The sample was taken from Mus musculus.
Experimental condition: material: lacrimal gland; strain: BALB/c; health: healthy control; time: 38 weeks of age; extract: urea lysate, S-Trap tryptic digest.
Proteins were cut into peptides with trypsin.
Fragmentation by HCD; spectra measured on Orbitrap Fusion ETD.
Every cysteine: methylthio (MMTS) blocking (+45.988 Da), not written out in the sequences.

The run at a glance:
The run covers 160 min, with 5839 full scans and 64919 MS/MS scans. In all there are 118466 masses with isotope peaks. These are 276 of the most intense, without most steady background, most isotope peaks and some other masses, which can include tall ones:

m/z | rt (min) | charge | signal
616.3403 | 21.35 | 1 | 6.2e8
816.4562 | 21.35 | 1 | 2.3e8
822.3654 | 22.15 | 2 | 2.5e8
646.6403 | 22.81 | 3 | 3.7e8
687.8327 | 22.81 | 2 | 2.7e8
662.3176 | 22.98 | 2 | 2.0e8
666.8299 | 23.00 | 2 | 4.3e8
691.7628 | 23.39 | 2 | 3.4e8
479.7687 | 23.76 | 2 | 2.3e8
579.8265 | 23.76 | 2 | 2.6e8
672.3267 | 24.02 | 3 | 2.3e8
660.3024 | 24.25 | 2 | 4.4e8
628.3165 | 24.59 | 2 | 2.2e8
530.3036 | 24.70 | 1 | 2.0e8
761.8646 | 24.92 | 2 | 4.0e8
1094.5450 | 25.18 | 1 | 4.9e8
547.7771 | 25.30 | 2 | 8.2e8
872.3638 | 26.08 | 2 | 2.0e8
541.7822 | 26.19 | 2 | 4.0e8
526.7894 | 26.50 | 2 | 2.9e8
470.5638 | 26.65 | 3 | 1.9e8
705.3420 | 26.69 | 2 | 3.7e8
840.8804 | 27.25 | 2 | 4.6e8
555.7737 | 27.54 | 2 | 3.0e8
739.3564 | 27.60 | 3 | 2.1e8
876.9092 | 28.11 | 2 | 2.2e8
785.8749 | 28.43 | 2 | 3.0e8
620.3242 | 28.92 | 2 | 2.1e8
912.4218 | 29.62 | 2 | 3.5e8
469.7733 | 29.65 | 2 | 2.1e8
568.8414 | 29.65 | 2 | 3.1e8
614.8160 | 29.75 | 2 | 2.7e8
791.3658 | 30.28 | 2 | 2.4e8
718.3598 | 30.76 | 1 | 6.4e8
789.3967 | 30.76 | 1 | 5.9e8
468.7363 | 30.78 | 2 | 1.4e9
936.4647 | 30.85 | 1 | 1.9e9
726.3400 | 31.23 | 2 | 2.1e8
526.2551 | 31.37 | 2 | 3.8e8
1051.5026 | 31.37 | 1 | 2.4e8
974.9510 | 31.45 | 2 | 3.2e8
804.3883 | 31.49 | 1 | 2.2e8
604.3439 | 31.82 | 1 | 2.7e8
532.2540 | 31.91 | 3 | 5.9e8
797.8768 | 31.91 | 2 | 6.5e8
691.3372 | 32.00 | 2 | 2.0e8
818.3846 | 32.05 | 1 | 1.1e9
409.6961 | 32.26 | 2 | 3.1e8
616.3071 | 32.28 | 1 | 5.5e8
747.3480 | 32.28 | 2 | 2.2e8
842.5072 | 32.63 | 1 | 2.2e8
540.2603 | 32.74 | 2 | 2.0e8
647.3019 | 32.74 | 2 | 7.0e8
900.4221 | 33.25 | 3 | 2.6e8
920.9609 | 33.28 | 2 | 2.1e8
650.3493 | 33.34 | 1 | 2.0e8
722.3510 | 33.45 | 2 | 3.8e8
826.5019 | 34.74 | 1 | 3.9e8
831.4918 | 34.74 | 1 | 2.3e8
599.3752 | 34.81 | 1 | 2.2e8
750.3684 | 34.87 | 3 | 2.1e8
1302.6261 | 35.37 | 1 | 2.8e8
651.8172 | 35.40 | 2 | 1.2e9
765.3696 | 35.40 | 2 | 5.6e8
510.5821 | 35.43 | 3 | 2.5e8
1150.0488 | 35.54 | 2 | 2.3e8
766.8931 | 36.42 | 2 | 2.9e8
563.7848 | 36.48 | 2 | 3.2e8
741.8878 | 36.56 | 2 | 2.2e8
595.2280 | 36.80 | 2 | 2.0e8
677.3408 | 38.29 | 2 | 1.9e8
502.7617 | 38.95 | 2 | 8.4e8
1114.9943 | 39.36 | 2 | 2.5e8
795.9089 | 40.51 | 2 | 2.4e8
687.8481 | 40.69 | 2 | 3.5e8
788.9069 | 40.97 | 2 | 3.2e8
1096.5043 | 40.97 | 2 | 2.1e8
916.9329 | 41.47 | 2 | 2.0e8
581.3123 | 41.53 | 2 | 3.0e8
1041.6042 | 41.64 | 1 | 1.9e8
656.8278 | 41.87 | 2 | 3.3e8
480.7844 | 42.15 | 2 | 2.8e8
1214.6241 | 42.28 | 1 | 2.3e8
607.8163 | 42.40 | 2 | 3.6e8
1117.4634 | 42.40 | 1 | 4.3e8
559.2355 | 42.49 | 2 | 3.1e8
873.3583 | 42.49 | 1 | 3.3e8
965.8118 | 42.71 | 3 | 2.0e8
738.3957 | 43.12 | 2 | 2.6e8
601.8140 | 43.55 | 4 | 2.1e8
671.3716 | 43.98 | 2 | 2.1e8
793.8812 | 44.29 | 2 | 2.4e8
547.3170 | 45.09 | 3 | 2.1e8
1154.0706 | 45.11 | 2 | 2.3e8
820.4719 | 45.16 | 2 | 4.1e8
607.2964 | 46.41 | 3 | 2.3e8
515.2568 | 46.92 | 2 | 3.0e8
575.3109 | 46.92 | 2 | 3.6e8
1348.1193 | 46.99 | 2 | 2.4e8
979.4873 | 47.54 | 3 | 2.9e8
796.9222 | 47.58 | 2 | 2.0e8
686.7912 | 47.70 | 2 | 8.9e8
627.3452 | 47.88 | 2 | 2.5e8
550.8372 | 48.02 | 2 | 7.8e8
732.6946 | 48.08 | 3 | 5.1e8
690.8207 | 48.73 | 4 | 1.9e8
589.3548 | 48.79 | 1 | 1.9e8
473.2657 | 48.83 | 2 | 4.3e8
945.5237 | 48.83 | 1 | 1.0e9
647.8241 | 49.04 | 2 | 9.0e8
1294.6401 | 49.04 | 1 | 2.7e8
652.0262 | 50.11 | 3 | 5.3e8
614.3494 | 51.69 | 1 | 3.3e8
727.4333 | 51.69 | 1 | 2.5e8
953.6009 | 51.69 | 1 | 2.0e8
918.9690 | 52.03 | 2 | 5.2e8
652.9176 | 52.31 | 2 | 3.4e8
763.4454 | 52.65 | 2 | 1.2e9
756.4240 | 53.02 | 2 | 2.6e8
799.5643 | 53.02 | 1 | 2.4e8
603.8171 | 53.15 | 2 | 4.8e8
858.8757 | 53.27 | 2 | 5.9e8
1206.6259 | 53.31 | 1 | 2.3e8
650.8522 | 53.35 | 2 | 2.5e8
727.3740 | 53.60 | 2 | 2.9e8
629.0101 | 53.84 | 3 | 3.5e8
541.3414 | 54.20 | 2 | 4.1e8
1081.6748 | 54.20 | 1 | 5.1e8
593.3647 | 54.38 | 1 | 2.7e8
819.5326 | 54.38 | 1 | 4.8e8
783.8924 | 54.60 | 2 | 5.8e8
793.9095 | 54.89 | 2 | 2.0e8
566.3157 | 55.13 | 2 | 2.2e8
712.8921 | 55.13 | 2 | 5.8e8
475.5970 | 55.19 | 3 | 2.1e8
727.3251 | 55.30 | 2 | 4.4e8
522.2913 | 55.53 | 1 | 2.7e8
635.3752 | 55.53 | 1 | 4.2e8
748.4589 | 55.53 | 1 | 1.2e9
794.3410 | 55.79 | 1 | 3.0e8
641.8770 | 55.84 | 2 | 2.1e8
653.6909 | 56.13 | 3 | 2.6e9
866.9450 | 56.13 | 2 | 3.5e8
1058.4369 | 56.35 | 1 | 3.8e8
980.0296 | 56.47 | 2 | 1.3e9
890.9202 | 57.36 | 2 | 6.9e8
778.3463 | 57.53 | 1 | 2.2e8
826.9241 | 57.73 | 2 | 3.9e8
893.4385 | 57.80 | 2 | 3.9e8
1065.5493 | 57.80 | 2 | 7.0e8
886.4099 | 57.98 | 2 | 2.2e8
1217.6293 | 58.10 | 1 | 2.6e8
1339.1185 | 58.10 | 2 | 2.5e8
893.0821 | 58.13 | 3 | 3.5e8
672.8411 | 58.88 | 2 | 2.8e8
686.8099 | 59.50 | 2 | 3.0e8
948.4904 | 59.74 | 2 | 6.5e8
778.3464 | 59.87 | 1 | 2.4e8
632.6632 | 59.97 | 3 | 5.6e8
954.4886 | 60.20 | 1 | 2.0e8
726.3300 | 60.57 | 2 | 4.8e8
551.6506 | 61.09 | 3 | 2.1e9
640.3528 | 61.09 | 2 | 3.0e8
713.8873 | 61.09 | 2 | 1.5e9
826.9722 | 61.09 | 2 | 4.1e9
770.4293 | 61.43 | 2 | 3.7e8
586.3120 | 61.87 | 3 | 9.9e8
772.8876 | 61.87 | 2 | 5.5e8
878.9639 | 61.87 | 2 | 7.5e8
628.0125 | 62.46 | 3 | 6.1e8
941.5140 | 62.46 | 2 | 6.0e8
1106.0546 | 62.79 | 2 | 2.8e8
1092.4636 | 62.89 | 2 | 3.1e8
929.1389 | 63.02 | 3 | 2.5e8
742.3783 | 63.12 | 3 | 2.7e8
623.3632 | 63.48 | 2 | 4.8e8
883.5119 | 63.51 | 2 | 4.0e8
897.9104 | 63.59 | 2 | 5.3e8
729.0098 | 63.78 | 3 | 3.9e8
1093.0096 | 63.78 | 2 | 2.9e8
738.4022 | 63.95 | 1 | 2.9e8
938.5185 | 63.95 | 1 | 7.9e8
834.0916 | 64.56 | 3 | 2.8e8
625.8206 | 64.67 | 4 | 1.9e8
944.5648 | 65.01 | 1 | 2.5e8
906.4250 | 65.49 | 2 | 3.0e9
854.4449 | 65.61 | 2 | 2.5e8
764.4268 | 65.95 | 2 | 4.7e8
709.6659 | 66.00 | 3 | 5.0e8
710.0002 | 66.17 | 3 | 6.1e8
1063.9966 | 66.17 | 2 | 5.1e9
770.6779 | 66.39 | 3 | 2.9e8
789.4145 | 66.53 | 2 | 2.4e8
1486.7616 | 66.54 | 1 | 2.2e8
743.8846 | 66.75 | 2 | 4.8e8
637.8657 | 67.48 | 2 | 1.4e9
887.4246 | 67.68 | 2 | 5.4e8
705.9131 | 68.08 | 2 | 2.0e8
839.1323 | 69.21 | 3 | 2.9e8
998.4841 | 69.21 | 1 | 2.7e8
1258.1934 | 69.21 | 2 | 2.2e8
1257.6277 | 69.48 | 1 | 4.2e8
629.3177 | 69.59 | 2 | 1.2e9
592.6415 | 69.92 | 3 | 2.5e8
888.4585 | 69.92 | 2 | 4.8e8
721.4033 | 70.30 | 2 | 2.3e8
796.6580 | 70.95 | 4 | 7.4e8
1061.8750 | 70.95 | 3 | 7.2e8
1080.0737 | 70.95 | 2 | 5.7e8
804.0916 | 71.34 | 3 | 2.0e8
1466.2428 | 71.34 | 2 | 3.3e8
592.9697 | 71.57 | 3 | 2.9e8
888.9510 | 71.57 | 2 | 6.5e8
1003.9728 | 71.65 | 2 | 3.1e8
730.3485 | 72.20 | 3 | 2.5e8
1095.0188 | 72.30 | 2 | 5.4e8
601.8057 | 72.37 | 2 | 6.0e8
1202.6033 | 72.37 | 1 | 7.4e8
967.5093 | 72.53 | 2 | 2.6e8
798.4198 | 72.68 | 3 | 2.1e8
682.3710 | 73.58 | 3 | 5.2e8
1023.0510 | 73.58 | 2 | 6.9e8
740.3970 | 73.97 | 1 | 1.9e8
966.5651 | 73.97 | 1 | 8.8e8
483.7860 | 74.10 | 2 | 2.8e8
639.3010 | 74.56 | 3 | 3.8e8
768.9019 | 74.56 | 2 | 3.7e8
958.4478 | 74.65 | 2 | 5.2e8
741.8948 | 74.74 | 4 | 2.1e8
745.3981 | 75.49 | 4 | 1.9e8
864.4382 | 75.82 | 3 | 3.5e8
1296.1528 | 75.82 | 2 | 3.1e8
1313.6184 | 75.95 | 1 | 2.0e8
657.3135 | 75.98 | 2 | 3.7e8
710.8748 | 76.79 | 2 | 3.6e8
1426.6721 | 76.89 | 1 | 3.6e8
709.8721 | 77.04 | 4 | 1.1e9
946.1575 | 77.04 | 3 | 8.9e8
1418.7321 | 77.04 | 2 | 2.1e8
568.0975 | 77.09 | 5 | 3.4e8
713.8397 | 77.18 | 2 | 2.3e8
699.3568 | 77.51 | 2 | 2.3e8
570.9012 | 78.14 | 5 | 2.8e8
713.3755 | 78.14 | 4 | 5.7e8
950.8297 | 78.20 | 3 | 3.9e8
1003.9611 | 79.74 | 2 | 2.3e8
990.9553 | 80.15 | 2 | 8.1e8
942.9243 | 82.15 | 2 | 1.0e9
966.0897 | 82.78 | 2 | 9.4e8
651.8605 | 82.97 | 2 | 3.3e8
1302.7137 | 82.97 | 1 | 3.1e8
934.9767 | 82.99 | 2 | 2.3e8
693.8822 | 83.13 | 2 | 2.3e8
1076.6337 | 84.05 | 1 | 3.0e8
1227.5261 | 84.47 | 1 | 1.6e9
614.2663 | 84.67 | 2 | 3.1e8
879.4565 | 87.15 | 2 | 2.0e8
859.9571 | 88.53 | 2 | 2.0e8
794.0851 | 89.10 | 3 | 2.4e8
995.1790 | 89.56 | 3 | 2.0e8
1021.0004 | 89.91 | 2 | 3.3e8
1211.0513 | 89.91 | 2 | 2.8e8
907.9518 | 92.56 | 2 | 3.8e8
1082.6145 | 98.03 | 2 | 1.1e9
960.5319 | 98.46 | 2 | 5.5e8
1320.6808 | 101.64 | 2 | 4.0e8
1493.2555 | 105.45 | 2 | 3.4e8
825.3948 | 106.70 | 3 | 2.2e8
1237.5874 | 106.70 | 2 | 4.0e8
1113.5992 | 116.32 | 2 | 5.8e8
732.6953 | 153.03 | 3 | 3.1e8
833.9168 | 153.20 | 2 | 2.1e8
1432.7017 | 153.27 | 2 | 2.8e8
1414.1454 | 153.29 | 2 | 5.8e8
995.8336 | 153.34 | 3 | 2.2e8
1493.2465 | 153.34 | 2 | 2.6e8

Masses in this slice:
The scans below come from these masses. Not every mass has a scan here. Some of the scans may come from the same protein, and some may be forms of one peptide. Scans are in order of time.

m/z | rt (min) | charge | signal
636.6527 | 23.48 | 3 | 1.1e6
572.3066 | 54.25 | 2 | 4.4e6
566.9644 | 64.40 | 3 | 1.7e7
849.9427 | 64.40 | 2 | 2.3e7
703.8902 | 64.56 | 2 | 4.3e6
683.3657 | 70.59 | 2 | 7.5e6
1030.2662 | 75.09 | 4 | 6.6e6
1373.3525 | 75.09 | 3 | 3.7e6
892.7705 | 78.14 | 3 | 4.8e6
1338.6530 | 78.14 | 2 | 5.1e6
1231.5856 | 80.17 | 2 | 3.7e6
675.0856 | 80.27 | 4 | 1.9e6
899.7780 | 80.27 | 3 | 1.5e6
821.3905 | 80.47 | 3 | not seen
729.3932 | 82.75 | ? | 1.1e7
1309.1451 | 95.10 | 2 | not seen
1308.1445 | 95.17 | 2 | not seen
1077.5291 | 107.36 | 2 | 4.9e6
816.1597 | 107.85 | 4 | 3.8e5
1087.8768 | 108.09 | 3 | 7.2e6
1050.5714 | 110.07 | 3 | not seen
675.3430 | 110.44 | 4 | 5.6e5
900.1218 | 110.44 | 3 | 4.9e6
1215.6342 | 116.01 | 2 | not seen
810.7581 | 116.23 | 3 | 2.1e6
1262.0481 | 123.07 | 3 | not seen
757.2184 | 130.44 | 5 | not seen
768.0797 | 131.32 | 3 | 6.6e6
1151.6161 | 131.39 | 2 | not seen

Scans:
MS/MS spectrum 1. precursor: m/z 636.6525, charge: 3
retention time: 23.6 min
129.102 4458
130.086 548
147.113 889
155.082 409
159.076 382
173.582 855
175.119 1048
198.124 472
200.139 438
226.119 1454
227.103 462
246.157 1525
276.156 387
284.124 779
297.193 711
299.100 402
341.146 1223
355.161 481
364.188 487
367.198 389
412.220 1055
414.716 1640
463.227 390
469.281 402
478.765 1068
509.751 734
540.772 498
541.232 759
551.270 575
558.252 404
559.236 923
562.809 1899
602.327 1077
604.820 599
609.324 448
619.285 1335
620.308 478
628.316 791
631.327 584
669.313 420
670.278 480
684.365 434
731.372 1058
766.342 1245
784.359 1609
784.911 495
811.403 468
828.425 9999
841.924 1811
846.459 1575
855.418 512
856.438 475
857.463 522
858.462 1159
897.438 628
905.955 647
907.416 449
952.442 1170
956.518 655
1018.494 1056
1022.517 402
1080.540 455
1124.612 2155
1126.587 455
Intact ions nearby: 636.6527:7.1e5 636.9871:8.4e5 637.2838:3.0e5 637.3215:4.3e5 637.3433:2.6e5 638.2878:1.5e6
Ion assignments:
175.119,y1
246.157,y2
602.327,y5
731.372,y6
828.425,y7
414.716,y7++
956.518,y8
478.765,y8++
1124.612,y10
562.809,y10++
684.365,y12++
841.924,y15++
905.955,y16++
226.119,b2
341.146,b3
541.232,b5
784.359,b7
952.442,b9
1080.540,b10
540.772,b10++
811.403,y7-NH3
897.438,y16-NH3++
766.342,b7-H2O
198.124,a2
200.139,internal-AK
227.103,internal-PE
284.124,internal-DPA
297.193,internal-PAK
355.161,internal-PEQ
412.220,internal-KDPA
What it could be:
- PQDAEKDPAKPEQVEAR - 0.99
Protein: Perilipin-3 (Plin3, Q9DBG5)

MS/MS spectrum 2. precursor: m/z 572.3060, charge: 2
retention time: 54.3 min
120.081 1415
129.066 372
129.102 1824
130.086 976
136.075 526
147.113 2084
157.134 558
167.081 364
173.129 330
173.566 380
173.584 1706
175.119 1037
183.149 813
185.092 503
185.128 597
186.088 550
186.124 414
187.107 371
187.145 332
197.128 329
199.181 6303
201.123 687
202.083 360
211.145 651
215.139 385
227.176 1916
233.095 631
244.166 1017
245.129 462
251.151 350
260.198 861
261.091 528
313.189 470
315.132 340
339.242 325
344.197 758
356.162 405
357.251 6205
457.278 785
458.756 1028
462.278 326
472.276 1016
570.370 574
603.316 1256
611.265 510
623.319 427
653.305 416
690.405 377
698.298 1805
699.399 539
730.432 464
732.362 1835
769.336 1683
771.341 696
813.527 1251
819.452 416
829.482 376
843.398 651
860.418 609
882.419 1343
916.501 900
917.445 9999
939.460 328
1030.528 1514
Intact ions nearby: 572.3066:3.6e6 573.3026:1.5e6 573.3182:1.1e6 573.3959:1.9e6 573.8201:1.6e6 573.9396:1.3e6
Ion assignments:
147.113,y1
260.198,y2
357.251,y3
472.276,y4
603.316,y5
732.362,y6
860.418,y7
917.445,y8
1030.528,y9
227.176,b2
129.102,y1-H2O
130.086,y1-NH3
339.242,y3-H2O
843.398,y7-NH3
199.181,a2
183.149,internal-PL-CO
186.088,internal-GQ
211.145,internal-PL
233.095,internal-EM-CO
261.091,internal-EM
315.132,internal-GQE
What it could be:
- LLGQEMDPLK - 0.99
Protein: Kynurenine--oxoglutarate transaminase 1 (Kyat1, Q8BTY1)

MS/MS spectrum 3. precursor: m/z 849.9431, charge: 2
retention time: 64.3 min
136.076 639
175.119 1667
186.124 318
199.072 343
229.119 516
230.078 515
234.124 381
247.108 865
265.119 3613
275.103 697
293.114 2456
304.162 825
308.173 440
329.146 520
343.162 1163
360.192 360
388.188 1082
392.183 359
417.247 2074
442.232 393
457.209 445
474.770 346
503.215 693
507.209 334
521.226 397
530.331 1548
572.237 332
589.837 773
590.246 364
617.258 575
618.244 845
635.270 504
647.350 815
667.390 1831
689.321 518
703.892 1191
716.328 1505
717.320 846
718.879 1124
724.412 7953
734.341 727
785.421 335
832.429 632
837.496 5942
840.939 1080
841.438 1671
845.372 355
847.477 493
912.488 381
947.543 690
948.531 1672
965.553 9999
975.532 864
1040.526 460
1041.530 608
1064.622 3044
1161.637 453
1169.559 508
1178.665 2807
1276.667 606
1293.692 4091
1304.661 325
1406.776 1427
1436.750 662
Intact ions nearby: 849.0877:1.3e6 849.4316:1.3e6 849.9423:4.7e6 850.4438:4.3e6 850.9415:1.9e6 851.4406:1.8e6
Ion assignments:
175.119,y1
304.162,y2
417.247,y3
530.331,y4
667.390,y5
724.412,y6
837.496,y7
965.553,y8
1064.622,y9
1178.665,y10
589.837,y10++
1293.692,y11
647.350,y11++
1406.776,y12
703.892,y12++
785.421,y13++
293.114,b2
521.226,b4
635.270,b5
734.341,b6
1169.559,b10
947.543,y8-H2O
948.531,y8-NH3
474.770,y8-NH3++
1161.637,y10-NH3
1276.667,y11-NH3
275.103,b2-H2O
388.188,b3-H2O
503.215,b4-H2O
617.258,b5-H2O
618.244,b5-NH3
716.328,b6-H2O
845.372,b7-NH3
265.119,a2
840.939,precursor-H2O++
841.438,precursor-NH3++
229.119,internal-LD
230.078,internal-DN
308.173,internal-LGH
329.146,internal-DNV
343.162,internal-LDN
392.183,internal-YLD
442.232,internal-LDNV
457.209,internal-DNVQ
136.076,immonium Y
What it could be:
- EYLDNVQLGHILER - 0.99
Protein: ATP-binding cassette sub-family D member 3 (Abcd3, P55096)

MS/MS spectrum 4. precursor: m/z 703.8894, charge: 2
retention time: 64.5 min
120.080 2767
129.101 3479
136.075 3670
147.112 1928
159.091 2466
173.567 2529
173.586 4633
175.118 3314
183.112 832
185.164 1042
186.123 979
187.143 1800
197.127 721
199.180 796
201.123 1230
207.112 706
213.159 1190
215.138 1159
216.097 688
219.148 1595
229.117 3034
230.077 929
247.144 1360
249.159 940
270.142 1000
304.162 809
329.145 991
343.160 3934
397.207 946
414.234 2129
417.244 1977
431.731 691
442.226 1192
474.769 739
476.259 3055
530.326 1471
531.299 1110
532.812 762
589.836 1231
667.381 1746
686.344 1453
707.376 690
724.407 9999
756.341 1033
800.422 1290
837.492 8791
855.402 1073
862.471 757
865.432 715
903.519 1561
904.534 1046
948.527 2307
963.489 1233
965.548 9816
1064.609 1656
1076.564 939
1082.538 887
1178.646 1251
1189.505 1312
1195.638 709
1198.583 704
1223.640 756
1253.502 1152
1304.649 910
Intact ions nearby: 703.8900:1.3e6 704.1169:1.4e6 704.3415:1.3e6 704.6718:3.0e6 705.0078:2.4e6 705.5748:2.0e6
Relative to scan 3, the neutral mass is about 292.11 Da lighter. The peaks in common include that scan's y4, y5, y6, y7, y8, y9, y10 and y10++. Moved by the same mass: scan 3's b4 to 229.117 (b2 here), b5 to 343.160 (b3 here), b6 to 442.226 (b4 here).
Ion assignments:
175.118,y1
304.162,y2
417.244,y3
530.326,y4
667.381,y5
724.407,y6
837.492,y7
965.548,y8
1064.609,y9
532.812,y9++
1178.646,y10
589.836,y10++
229.117,b2
343.160,b3
442.226,b4
707.376,y6-NH3
948.527,y8-NH3
474.769,y8-NH3++
201.123,a2
414.234,a4
230.077,internal-DN
329.145,internal-DNV
What it could be:
- LDNVQLGHILER - 0.99
Protein: ATP-binding cassette sub-family D member 3 (Abcd3, P55096)

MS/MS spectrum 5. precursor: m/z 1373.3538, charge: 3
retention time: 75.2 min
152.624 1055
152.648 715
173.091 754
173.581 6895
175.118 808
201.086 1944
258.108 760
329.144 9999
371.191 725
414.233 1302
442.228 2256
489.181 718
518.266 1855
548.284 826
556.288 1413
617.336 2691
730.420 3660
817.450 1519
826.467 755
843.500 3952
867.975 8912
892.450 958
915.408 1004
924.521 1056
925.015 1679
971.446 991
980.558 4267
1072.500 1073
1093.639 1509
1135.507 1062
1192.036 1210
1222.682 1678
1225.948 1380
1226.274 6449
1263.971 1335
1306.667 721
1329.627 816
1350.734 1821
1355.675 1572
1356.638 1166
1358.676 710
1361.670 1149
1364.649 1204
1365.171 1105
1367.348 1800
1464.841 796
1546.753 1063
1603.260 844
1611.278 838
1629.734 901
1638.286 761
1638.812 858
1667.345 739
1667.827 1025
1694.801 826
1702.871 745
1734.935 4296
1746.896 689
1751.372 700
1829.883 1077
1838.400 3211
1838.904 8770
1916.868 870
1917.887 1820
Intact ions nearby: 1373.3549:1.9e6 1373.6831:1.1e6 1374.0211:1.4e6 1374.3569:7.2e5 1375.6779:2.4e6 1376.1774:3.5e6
Ion assignments:
175.118,y1
518.266,y4
617.336,y5
730.420,y6
843.500,y7
980.558,y8
1093.639,y9
1222.682,y10
1350.734,y11
1734.935,y15
867.975,y15++
924.521,y16++
1546.753,y27++
1667.345,y29++
1702.871,y30++
1838.400,y33++
201.086,b2
329.144,b3
442.228,b4
1135.507,b21++
1192.036,b22++
826.467,y7-NH3
1829.883,y33-NH3++
1694.801,b16-NH3
173.091,a2
414.233,a4
1367.348,precursor-NH3+++
258.108,internal-EQ
371.191,internal-EQL
925.015,y16++ 13C
1838.904,y33++ 13C
What it could be:
- AEQLPSSALQGSEQREDQDEALPSSIQELHLLVQNTR as its M+1 isotope - 0.85
- another sequence or form - 0.15
Protein: Rab GTPase-binding effector protein 2 (Rabep2, Q91WG2)

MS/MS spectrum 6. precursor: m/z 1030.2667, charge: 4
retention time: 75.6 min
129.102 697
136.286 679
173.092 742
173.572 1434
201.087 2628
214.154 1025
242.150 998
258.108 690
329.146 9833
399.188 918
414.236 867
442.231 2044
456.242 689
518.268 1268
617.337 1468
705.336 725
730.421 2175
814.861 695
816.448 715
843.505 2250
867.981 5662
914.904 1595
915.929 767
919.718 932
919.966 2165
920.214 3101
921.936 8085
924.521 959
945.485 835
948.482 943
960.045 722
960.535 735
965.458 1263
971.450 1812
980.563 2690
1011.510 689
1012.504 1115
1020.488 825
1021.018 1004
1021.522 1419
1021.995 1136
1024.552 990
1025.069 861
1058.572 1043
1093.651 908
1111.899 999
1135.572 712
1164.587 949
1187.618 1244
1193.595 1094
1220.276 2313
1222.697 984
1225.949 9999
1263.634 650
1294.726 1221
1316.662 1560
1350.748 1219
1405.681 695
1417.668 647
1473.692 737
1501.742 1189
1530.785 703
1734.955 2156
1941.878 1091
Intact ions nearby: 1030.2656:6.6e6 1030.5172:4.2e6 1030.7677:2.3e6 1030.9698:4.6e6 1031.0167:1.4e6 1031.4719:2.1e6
Ion assignments:
518.268,y4
617.337,y5
730.421,y6
843.505,y7
980.563,y8
1093.651,y9
1222.697,y10
1350.748,y11
1734.955,y15
867.981,y15++
924.521,y16++
960.045,y17++
1024.552,y18++
1012.504,y26+++
1111.899,y29+++
1135.572,y30+++
1164.587,y31+++
1193.595,y32+++
1225.949,y33+++
1263.634,y34+++
201.087,b2
329.146,b3
442.231,b4
173.092,a2
414.236,a4
214.154,internal-QL-CO
242.150,internal-QL
258.108,internal-EQ
456.242,internal-PSSAL
What it could be:
- AEQLPSSALQGSEQREDQDEALPSSIQELHLLVQNTR as its M+1 isotope - 0.98
Protein: Rab GTPase-binding effector protein 2 (Rabep2, Q91WG2)

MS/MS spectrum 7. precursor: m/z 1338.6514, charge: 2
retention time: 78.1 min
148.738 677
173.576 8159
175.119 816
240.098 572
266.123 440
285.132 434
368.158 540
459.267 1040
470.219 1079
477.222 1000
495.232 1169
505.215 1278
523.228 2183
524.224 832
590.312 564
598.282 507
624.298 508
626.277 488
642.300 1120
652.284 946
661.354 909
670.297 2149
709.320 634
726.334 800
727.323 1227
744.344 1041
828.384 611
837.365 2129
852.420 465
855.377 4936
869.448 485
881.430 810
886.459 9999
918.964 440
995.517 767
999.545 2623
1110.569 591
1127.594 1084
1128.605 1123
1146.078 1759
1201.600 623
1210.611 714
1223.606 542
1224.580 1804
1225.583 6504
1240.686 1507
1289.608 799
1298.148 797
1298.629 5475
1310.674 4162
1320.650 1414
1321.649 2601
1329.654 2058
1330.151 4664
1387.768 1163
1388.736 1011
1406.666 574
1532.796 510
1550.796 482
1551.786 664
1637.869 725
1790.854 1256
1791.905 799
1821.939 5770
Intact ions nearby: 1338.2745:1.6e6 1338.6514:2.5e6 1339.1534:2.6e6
Ion assignments:
175.119,y1
459.267,y4
590.312,y5
661.354,y6
886.459,y8
999.545,y9
1127.594,y10
1240.686,y11
1387.768,y12
1550.796,y13
1637.869,y14
1821.939,y16
1146.078,y20++
523.228,b4
670.297,b5
727.323,b6
855.377,b7
1790.854,b15
1110.569,y10-NH3
1201.600,y21-NH3++
240.098,b2-H2O
368.158,b3-H2O
505.215,b4-H2O
652.284,b5-H2O
837.365,b7-H2O
495.232,a4
642.300,a5
1329.654,precursor-H2O++
1330.151,precursor-NH3++
470.219,internal-QHFG
1128.605,y10 13C
What it could be:
- EQQHFGQPSSYFLQLPQAMGLNR - 0.99
Protein: Kynurenine--oxoglutarate transaminase 1 (Kyat1, Q8BTY1)

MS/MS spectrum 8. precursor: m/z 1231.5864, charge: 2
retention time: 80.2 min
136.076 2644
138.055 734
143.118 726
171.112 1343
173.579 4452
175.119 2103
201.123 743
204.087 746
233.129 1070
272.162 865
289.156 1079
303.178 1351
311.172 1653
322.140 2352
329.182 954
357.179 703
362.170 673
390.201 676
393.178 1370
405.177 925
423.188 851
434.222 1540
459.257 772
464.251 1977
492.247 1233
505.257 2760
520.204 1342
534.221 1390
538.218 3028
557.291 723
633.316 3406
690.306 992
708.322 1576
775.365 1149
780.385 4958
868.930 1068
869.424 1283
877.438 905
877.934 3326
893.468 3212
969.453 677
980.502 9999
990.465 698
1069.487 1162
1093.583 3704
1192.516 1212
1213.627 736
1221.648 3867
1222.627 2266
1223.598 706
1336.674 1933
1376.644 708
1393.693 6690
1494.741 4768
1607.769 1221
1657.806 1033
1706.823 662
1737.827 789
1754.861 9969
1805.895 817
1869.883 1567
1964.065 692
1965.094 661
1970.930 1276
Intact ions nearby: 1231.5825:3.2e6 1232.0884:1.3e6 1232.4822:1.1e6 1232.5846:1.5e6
Ion assignments:
175.119,y1
303.178,y2
434.222,y3
505.257,y4
633.316,y5
780.385,y6
893.468,y7
980.502,y8
1093.583,y9
1221.648,y10
1336.674,y11
1393.693,y12
1494.741,y13
1657.806,y14
1754.861,y15
877.934,y15++
1869.883,y16
1970.930,y17
171.112,b2
272.162,b3
329.182,b4
492.247,b5
708.322,b7
1069.487,b10
1737.827,y15-NH3
868.930,y15-H2O++
869.424,y15-NH3++
311.172,b4-H2O
690.306,b7-H2O
143.118,a2
464.251,a5
201.123,internal-VT
322.140,internal-TGY
357.179,internal-DQI
362.170,internal-PYT
423.188,internal-TGYT
534.221,internal-PYTGD
136.076,immonium Y
What it could be:
- AVTGYTDPYTGDQISLFQAMQR - 0.99
Protein: Epiplakin (Eppk1, Q8R0W0)

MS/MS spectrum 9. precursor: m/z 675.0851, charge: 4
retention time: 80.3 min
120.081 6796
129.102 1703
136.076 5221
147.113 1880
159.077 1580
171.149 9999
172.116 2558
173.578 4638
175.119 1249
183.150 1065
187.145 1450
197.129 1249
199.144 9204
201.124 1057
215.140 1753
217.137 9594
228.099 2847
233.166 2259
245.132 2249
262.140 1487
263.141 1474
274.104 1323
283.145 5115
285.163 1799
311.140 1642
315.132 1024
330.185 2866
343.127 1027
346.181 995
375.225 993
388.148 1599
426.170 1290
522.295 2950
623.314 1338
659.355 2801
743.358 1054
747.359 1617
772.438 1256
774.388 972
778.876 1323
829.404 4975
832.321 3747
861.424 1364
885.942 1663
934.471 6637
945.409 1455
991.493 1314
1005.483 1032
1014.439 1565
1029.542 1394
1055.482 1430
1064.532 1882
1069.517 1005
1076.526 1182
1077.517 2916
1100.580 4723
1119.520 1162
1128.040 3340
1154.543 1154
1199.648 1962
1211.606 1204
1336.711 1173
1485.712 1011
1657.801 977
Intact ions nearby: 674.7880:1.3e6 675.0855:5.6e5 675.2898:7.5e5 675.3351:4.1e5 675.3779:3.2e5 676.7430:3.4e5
Ion assignments:
147.113,y1
262.140,y2
375.225,y3
522.295,y4
659.355,y5
772.438,y6
1029.542,y8
1100.580,y9
1199.648,y10
1336.711,y11
1485.712,y12
743.358,y12++
778.876,y13++
1657.801,y14
829.404,y14++
885.942,y15++
934.471,y16++
623.314,y16+++
991.493,y17++
1077.517,y19++
1128.040,y20++
199.144,b2
330.185,b3
129.102,y1-H2O
1119.520,y20-NH3++
171.149,a2
159.077,internal-TG
187.145,internal-IT-CO
197.129,internal-IT-H2O
215.140,internal-IT
217.137,internal-MI-CO
245.132,internal-MI
274.104,internal-TGD
346.181,internal-MIT
388.148,internal-TGDN
120.081,immonium F
What it could be:
- VVMITGDNPLTACHVAQELHFIDK - 0.99
Protein: Endoplasmic reticulum transmembrane helix translocase (Atp13a1, Q9EPE9)

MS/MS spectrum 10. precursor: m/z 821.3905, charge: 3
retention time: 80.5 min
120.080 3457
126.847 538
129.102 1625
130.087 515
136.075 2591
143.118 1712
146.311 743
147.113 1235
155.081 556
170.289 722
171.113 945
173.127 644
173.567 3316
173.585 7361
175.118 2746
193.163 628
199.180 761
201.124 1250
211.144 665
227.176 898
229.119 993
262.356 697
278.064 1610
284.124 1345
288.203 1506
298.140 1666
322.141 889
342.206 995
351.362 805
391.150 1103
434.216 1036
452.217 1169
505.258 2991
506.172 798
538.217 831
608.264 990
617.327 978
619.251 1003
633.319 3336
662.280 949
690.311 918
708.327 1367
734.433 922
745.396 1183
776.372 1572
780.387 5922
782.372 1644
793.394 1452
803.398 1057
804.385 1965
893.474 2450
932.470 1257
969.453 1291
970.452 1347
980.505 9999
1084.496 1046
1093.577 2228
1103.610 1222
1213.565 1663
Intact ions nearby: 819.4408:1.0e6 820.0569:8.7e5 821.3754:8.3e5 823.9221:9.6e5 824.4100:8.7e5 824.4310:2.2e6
The same neutral mass as scan 8, in a different charge state and at about the same time. Shared peaks include scan 8's y1, y3, y4, y5, y6, y7, y8 and y9.
Ion assignments:
175.118,y1
434.216,y3
505.258,y4
633.319,y5
780.387,y6
893.474,y7
980.505,y8
1093.577,y9
171.113,b2
708.327,b7
690.311,b7-H2O
143.118,a2
201.124,internal-VT
322.141,internal-TGY
662.280,internal-PYTGDQ
120.080,immonium F
136.075,immonium Y
What it could be:
- AVTGYTDPYTGDQISLFQAMQR - 0.90
Protein: Epiplakin (Eppk1, Q8R0W0)

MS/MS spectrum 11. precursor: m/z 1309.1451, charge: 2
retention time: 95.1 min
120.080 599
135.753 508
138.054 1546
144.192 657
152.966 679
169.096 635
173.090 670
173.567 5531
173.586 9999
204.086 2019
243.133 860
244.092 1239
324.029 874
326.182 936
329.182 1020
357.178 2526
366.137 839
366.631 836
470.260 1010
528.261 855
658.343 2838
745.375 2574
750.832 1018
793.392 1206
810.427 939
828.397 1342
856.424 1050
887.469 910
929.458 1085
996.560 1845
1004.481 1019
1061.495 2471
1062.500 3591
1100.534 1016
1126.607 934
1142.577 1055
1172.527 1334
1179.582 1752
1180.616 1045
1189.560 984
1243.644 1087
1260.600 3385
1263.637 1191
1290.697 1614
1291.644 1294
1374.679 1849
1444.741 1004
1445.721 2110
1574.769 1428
Ion assignments:
658.343,y6
745.375,y7
1004.481,y9
1061.495,y10
1189.560,y11
1260.600,y12
244.092,b3
357.178,b4
470.260,b5
828.397,b8
929.458,b9
1172.527,y11-NH3
329.182,a4
1062.500,y10 13C
What it could be:
- DAGIITQETLEALAQGMQSPDEVAK as its M+2 isotope - 0.90
Protein: Epiplakin (Eppk1, Q8R0W0)

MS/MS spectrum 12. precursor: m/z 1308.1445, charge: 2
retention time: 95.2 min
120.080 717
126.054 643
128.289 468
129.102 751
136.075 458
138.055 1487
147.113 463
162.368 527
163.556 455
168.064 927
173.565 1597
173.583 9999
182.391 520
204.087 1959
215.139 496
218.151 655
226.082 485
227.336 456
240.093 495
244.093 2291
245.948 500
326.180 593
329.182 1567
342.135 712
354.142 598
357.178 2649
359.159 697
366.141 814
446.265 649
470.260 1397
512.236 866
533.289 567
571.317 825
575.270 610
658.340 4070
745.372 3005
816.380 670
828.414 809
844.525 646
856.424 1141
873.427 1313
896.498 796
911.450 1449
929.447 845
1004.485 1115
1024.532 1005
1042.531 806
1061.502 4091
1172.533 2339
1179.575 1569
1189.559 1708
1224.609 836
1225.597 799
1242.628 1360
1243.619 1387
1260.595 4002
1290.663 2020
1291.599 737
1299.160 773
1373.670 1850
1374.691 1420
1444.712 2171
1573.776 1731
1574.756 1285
Ion assignments:
147.113,y1
218.151,y2
446.265,y4
658.340,y6
745.372,y7
873.427,y8
1004.485,y9
1061.502,y10
1189.559,y11
1260.595,y12
1373.670,y13
1444.712,y14
1573.776,y15
244.093,b3
357.178,b4
470.260,b5
571.317,b6
828.414,b8
929.447,b9
1042.531,b10
1242.628,b12
129.102,y1-H2O
1172.533,y11-NH3
226.082,b3-H2O
911.450,b9-H2O
1024.532,b10-H2O
1224.609,b12-H2O
1225.597,b12-NH3
329.182,a4
1299.160,precursor-H2O++
215.139,internal-IT
359.159,internal-TQE
512.236,internal-PDEVA
What it could be:
- DAGIITQETLEALAQGMQSPDEVAK - 0.99
Protein: Epiplakin (Eppk1, Q8R0W0)

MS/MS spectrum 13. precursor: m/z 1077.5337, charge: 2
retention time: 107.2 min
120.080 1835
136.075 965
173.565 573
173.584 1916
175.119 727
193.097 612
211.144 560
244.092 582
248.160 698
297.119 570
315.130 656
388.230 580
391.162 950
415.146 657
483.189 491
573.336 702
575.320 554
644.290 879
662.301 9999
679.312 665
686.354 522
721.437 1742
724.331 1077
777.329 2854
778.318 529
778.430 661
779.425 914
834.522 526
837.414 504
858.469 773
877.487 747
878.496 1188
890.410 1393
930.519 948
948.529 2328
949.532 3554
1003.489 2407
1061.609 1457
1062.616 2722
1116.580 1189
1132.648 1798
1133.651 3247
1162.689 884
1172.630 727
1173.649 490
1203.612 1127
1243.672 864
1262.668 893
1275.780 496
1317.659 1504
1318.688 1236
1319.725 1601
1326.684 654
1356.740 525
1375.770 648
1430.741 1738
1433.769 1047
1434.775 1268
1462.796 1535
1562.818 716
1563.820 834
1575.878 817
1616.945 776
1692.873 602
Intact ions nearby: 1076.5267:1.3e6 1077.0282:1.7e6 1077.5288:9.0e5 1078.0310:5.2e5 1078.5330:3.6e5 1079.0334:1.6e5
Ion assignments:
248.160,y2
662.301,y6
777.329,y7
890.410,y8
1003.489,y9
1116.580,y10
1203.612,y11
1317.659,y12
1430.741,y13
483.189,b4
724.331,b6
837.414,b7
644.290,y6-H2O
193.097,a2
391.162,internal-FDQ
415.146,internal-DPSD
120.080,immonium F
136.075,immonium Y
What it could be:
- GYFDQILNSILLDPSDDTK - 0.99
Protein: Epiplakin (Eppk1, Q8R0W0)

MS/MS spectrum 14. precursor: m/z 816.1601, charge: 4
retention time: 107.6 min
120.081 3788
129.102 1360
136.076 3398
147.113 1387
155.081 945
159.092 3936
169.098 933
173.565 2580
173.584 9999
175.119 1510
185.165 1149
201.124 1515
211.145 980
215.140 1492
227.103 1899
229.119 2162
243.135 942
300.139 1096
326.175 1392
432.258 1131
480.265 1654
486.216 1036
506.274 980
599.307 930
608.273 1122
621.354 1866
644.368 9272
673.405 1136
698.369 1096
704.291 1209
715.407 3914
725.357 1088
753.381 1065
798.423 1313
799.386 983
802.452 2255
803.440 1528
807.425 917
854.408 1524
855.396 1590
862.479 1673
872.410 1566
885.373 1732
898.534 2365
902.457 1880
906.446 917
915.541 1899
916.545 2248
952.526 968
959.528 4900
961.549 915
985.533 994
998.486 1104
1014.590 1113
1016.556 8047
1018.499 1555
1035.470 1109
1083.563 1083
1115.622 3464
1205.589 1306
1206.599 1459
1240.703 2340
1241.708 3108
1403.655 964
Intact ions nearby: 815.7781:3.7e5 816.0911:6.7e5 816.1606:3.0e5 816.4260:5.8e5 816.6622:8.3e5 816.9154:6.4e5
Ion assignments:
147.113,y1
644.368,y6
715.407,y7
862.479,y8
959.528,y9
480.265,y9++
1016.556,y10
1115.622,y11
872.410,b8
1035.470,b9
1205.589,b11
129.102,y1-H2O
698.369,y7-NH3
725.357,b7-H2O
854.408,b8-H2O
855.396,b8-NH3
169.098,internal-PA
201.124,internal-TV
215.140,internal-IT
229.119,internal-LD
300.139,internal-PAM
599.307,internal-PAMWL
120.081,immonium F
136.076,immonium Y
159.092,immonium W
1206.599,b11 13C
What it could be:
- EALDNTVEYVAQNTPAMWLVGPFAPGITEK - 0.90
Protein: Perilipin-3 (Plin3, Q9DBG5)

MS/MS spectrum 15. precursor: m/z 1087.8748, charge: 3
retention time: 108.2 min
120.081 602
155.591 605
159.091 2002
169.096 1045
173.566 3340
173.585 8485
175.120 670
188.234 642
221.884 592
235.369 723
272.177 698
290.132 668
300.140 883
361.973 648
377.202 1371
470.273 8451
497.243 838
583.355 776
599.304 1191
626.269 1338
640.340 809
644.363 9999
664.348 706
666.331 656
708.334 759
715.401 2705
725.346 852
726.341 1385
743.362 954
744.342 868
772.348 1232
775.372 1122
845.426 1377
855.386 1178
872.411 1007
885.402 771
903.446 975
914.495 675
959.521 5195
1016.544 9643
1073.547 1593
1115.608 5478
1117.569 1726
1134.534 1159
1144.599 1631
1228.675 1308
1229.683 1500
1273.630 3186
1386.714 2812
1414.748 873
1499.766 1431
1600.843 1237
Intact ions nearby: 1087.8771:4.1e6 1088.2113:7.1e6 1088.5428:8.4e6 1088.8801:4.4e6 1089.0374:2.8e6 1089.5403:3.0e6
Same neutral mass as scan 14, at another charge. The peaks in common include scan 14's b8, y6, y7, y9, y10 and y11.
Ion assignments:
377.202,y3
644.363,y6
715.401,y7
959.521,y9
1016.544,y10
1115.608,y11
1228.675,y12
1414.748,y13
743.362,b7
872.411,b8
1134.534,b10
845.426,y8-NH3
626.269,b6-H2O
725.346,b7-H2O
726.341,b7-NH3
855.386,b8-NH3
169.096,internal-PA
300.140,internal-PAM
599.304,internal-PAMWL
120.081,immonium F
159.091,immonium W
1229.683,y12 13C
What it could be:
- EALDNTVEYVAQNTPAMWLVGPFAPGITEK - 0.90
Protein: Perilipin-3 (Plin3, Q9DBG5)

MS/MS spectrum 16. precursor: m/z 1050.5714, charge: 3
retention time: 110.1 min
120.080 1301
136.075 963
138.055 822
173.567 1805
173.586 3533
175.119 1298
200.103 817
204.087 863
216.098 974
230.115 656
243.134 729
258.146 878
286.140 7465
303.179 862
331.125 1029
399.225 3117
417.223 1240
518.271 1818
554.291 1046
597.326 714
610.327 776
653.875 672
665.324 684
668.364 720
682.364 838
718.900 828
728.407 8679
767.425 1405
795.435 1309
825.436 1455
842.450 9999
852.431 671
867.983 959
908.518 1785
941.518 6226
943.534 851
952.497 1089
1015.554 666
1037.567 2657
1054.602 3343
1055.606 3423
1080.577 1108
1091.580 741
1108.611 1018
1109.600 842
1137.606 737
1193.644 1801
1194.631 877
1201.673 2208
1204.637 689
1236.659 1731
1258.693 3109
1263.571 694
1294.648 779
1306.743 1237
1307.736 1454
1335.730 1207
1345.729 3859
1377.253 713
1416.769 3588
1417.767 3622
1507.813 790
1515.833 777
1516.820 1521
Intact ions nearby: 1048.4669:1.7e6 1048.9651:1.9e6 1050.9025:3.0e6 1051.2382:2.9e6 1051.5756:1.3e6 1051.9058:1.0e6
Ion assignments:
175.119,y1
303.179,y2
417.223,y3
518.271,y4
728.407,y6
842.450,y7
941.518,y8
1054.602,y9
1201.673,y10
1258.693,y11
1345.729,y12
1416.769,y13
1515.833,y14
286.140,b3
399.225,b4
597.326,b6
767.425,b8
1080.577,b11
1193.644,b12
1306.743,b13
825.436,y7-NH3
1037.567,y9-NH3
1417.767,b14-H2O
258.146,a3
200.103,internal-AQ
216.098,internal-TN
243.134,internal-LE
554.291,internal-PLTNQ
120.080,immonium F
1055.606,y9 13C
1307.736,b13 13C
What it could be:
- DGLLPTGLGQQLLEAQVASGFLVNPLTNQR - 0.99
Protein: Epiplakin (Eppk1, Q8R0W0)

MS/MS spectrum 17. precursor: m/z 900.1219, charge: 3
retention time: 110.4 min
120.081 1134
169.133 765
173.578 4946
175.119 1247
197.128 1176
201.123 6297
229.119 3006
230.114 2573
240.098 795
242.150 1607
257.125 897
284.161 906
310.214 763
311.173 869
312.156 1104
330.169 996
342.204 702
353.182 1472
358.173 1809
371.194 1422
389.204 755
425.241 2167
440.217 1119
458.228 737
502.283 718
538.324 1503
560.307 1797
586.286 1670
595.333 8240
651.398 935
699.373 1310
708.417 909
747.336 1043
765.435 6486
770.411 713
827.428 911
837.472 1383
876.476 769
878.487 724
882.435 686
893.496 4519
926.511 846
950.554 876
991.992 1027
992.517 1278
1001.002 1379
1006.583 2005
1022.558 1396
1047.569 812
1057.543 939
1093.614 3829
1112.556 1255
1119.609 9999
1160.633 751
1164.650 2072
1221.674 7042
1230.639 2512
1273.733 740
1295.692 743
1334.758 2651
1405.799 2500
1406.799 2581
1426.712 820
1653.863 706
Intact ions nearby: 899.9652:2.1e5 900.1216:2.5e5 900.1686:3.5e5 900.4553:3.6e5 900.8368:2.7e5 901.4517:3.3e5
Ion assignments:
175.119,y1
595.333,y5
708.417,y6
765.435,y7
893.496,y8
1006.583,y9
1093.614,y10
1164.650,y11
1221.674,y12
1334.758,y13
1405.799,y14
1653.863,y16
229.119,b2
330.169,b3
458.228,b4
586.286,b5
699.373,b6
827.428,b7
876.476,y8-NH3
991.992,y19-NH3++
1112.556,y21-NH3++
312.156,b3-H2O
440.217,b4-H2O
201.123,a2
230.114,internal-TQ
242.150,internal-QL
257.125,internal-QQ
358.173,internal-TQQ
1406.799,y14 13C
What it could be:
- DITQQLQSMCVALGASIQGLPSHVR - 0.99
Protein: Perilipin-3 (Plin3, Q9DBG5)

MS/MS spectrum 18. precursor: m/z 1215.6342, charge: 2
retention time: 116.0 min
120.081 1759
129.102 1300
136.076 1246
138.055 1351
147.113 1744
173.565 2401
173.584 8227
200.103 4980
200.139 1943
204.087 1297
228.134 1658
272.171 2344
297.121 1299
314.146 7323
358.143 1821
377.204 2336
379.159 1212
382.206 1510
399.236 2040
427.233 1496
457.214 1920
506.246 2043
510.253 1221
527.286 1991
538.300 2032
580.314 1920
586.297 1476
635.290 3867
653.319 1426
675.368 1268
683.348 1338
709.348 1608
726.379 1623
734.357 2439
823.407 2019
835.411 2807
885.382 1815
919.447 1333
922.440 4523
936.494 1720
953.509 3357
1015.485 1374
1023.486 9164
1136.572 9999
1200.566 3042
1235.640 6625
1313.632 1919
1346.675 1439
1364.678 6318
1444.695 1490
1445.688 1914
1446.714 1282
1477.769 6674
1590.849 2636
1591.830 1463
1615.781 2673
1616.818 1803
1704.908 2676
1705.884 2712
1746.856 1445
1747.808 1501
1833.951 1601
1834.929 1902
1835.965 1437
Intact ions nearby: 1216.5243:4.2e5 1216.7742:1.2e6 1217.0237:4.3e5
Ion assignments:
147.113,y1
377.204,y3
506.246,y4
635.290,y5
734.357,y6
835.411,y7
922.440,y8
1023.486,y9
1136.572,y10
1235.640,y11
1364.678,y12
1477.769,y13
1590.849,y14
1704.908,y15
1833.951,y16
200.103,b2
314.146,b3
427.233,b4
726.379,b7
953.509,b9
129.102,y1-H2O
1346.675,y12-H2O
297.121,b3-NH3
580.314,b6-NH3
709.348,b7-NH3
823.407,b8-NH3
399.236,a4
200.139,internal-NI-CO
228.134,internal-NI
What it could be:
- AQNIGLENLLEVITSTVEETEK - 0.99
Protein: Epiplakin (Eppk1, Q8R0W0)

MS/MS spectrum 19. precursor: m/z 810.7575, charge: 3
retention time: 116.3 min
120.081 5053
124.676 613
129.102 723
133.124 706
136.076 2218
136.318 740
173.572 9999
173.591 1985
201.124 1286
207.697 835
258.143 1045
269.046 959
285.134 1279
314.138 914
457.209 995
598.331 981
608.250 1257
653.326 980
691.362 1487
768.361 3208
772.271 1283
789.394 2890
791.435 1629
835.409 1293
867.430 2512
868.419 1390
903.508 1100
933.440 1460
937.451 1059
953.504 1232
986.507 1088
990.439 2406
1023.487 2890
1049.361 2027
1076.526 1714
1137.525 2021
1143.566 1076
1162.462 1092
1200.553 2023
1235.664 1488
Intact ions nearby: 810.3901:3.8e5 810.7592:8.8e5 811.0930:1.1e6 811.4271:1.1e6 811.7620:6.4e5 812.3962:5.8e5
Same neutral mass as scan 18, in a different charge state and at about the same time. Recurring here: scan 18's b9, y7 and y9.
Ion assignments:
835.409,y7
1023.487,y9
953.504,b9
129.102,y1-H2O
258.143,y2-H2O
What it could be:
- AQNIGLENLLEVITSTVEETEK - 0.60
- another sequence or form - 0.40
Protein: Epiplakin (Eppk1, Q8R0W0), if the peptide is right

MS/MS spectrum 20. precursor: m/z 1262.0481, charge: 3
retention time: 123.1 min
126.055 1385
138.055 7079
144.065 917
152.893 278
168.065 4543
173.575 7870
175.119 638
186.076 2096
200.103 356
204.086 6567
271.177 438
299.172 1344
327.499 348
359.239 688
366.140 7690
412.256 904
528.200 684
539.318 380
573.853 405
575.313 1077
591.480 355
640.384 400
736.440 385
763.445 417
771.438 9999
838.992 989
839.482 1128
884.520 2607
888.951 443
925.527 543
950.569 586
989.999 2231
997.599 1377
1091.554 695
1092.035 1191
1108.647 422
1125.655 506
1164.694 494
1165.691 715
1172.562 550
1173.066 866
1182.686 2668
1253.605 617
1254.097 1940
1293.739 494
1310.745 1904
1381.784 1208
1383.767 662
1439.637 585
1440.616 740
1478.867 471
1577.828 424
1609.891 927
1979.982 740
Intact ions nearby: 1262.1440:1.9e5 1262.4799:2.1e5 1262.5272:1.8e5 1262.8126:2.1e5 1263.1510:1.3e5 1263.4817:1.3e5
Ion assignments:
175.119,y1
359.239,y3
575.313,y5
771.438,y7
884.520,y8
997.599,y9
1125.655,y10
1182.686,y11
1310.745,y12
1381.784,y13
1609.891,y15
299.172,b3
412.256,b4
950.569,b10
1164.694,b12
1108.647,y10-NH3
763.445,b8-NH3
271.177,a3
539.318,internal-PTGLGL
What it could be:
- QGLLPTGLGLTLLEAQAATGGLVDLAQGQLLPVSEALR - 0.90
Protein: Epiplakin (Eppk1, Q8R0W0)

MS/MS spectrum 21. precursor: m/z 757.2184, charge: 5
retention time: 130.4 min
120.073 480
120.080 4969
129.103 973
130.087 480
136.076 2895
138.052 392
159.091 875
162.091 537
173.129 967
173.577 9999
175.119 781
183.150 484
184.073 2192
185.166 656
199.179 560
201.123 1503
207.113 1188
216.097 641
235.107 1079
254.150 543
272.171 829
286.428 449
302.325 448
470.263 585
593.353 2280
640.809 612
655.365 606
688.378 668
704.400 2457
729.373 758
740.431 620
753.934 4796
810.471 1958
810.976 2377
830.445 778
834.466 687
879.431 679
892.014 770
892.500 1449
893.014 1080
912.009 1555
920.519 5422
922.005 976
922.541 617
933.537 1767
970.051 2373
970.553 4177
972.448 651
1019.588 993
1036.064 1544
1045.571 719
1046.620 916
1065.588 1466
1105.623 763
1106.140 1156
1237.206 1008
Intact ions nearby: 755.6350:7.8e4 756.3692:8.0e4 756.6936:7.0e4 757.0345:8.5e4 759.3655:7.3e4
Ion assignments:
175.119,y1
272.171,y2
593.353,y5
1065.588,y9
704.400,y12++
753.934,y13++
810.471,y14++
892.014,y15++
920.519,y16++
970.051,y17++
1019.588,y18++
1105.623,y20++
235.107,b2
912.009,y16-NH3++
207.113,a2
173.129,internal-SI-CO
201.123,internal-SI
120.080,immonium F
136.076,immonium Y
810.976,y14++ 13C
970.553,y17++ 13C
What it could be:
- FSMGFIDSIIAKYVATVVGYLVVSRPFLDLAHPR - 0.90
Protein: ATP-binding cassette sub-family D member 3 (Abcd3, P55096)

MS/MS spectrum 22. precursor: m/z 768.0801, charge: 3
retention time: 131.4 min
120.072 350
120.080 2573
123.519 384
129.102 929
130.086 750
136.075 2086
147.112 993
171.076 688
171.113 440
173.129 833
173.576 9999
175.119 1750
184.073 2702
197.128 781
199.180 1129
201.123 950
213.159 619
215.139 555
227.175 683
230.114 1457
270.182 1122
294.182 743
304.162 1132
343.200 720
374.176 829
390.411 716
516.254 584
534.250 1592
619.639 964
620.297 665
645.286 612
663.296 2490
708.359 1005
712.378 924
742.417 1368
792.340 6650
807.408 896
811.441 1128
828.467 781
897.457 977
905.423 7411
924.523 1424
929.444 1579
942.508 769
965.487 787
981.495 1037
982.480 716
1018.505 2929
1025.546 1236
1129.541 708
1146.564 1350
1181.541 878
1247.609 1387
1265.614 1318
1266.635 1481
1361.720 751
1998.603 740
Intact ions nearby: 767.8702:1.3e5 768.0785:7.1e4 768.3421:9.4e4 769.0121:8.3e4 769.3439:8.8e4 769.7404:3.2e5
Ion assignments:
175.119,y1
304.162,y2
534.250,y4
663.296,y5
792.340,y6
905.423,y7
1018.505,y8
1146.564,y9
1247.609,y10
171.113,b2
270.182,b3
742.417,b7
645.286,y5-H2O
1129.541,y9-NH3
942.508,y16-H2O++
811.441,b8-H2O
924.523,b9-H2O
173.129,internal-SL-CO
197.128,internal-LT-H2O
199.180,internal-LL-CO
201.123,internal-SL
213.159,internal-LV
215.139,internal-LT
227.175,internal-LL
230.114,internal-TQ
343.200,internal-LTQ
374.176,internal-MEL
What it could be:
- LGVMELVSLLTQIIEETEER - 0.99
Protein: Epiplakin (Eppk1, Q8R0W0)

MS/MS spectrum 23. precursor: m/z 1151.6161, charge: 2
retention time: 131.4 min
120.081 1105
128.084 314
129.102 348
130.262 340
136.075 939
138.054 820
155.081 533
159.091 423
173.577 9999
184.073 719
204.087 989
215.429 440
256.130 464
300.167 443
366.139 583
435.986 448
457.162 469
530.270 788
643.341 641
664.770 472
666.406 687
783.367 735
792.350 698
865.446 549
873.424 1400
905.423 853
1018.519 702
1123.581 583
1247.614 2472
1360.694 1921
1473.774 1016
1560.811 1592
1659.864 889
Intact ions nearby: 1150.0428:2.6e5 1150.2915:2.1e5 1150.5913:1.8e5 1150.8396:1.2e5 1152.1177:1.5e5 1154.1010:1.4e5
Same neutral mass as scan 22, in a different charge state and at about the same time. Recurring here: scan 22's y6, y7, y8 and y10.
Ion assignments:
792.350,y6
905.423,y7
1018.519,y8
1247.614,y10
1360.694,y11
1473.774,y12
1560.811,y13
1659.864,y14
530.270,b5
643.341,b6
What it could be:
- LGVMELVSLLTQIIEETEER - 0.90
Protein: Epiplakin (Eppk1, Q8R0W0)

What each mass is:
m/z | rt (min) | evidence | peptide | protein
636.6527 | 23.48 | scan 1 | PQDAEKDPAKPEQVEAR | Plin3
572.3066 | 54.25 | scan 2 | LLGQEMDPLK | Kyat1
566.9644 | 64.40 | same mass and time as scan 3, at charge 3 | EYLDNVQLGHILER | Abcd3
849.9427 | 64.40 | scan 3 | EYLDNVQLGHILER | Abcd3
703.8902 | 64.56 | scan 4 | LDNVQLGHILER | Abcd3
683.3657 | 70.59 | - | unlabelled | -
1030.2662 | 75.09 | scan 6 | AEQLPSSALQGSEQREDQDEALPSSIQELHLLVQNTR as its M+1 isotope | Rabep2
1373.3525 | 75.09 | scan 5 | AEQLPSSALQGSEQREDQDEALPSSIQELHLLVQNTR as its M+1 isotope | Rabep2
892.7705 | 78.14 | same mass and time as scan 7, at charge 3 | EQQHFGQPSSYFLQLPQAMGLNR | Kyat1
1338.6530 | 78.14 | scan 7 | EQQHFGQPSSYFLQLPQAMGLNR | Kyat1
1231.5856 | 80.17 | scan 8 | AVTGYTDPYTGDQISLFQAMQR | Eppk1
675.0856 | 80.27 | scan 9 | VVMITGDNPLTACHVAQELHFIDK | Atp13a1
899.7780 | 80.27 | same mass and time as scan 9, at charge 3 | VVMITGDNPLTACHVAQELHFIDK | Atp13a1
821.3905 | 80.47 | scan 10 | AVTGYTDPYTGDQISLFQAMQR | Eppk1
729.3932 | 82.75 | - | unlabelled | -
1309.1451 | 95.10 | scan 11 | DAGIITQETLEALAQGMQSPDEVAK as its M+2 isotope | Eppk1
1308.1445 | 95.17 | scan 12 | DAGIITQETLEALAQGMQSPDEVAK | Eppk1
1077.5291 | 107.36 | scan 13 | GYFDQILNSILLDPSDDTK | Eppk1
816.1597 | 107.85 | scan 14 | EALDNTVEYVAQNTPAMWLVGPFAPGITEK | Plin3
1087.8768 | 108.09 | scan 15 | EALDNTVEYVAQNTPAMWLVGPFAPGITEK | Plin3
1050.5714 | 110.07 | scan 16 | DGLLPTGLGQQLLEAQVASGFLVNPLTNQR | Eppk1
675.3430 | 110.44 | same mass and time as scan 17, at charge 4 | DITQQLQSMCVALGASIQGLPSHVR | Plin3
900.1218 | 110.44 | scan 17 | DITQQLQSMCVALGASIQGLPSHVR | Plin3
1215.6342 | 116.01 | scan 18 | AQNIGLENLLEVITSTVEETEK | Eppk1
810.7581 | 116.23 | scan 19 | AQNIGLENLLEVITSTVEETEK (uncertain) | Eppk1, if the peptide is right
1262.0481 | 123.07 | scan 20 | QGLLPTGLGLTLLEAQAATGGLVDLAQGQLLPVSEALR | Eppk1
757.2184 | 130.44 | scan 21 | FSMGFIDSIIAKYVATVVGYLVVSRPFLDLAHPR | Abcd3
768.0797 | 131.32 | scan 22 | LGVMELVSLLTQIIEETEER | Eppk1
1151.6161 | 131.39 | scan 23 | LGVMELVSLLTQIIEETEER | Eppk1

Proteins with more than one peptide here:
- Scans 1, 14, 15 and 17: 3 peptides of Perilipin-3 (Plin3, Q9DBG5). These scans cover residues 313-329, 336-360 and 403-432 of its 437 residues.
- Scans 2 and 7: 2 peptides of Kynurenine--oxoglutarate transaminase 1 (Kyat1, Q8BTY1). These scans cover residues 83-92 and 295-317 of its 424 residues.
- Scans 3, 4 and 21: 3 peptides of ATP-binding cassette sub-family D member 3 (Abcd3, P55096). These scans cover residues 311-344 and 544-557 of its 659 residues.
- Scans 8, 10, 11, 12, 13, 16, 18, 20, 22 and 23: 7 peptides of Epiplakin (Eppk1, Q8R0W0). These scans cover residues 70-107, 755-773, 1218-1242, 1276-1305, 1827-1848, 2314-2335 and 2672-2691 of its 6548 residues. Scan 19 may belong here too.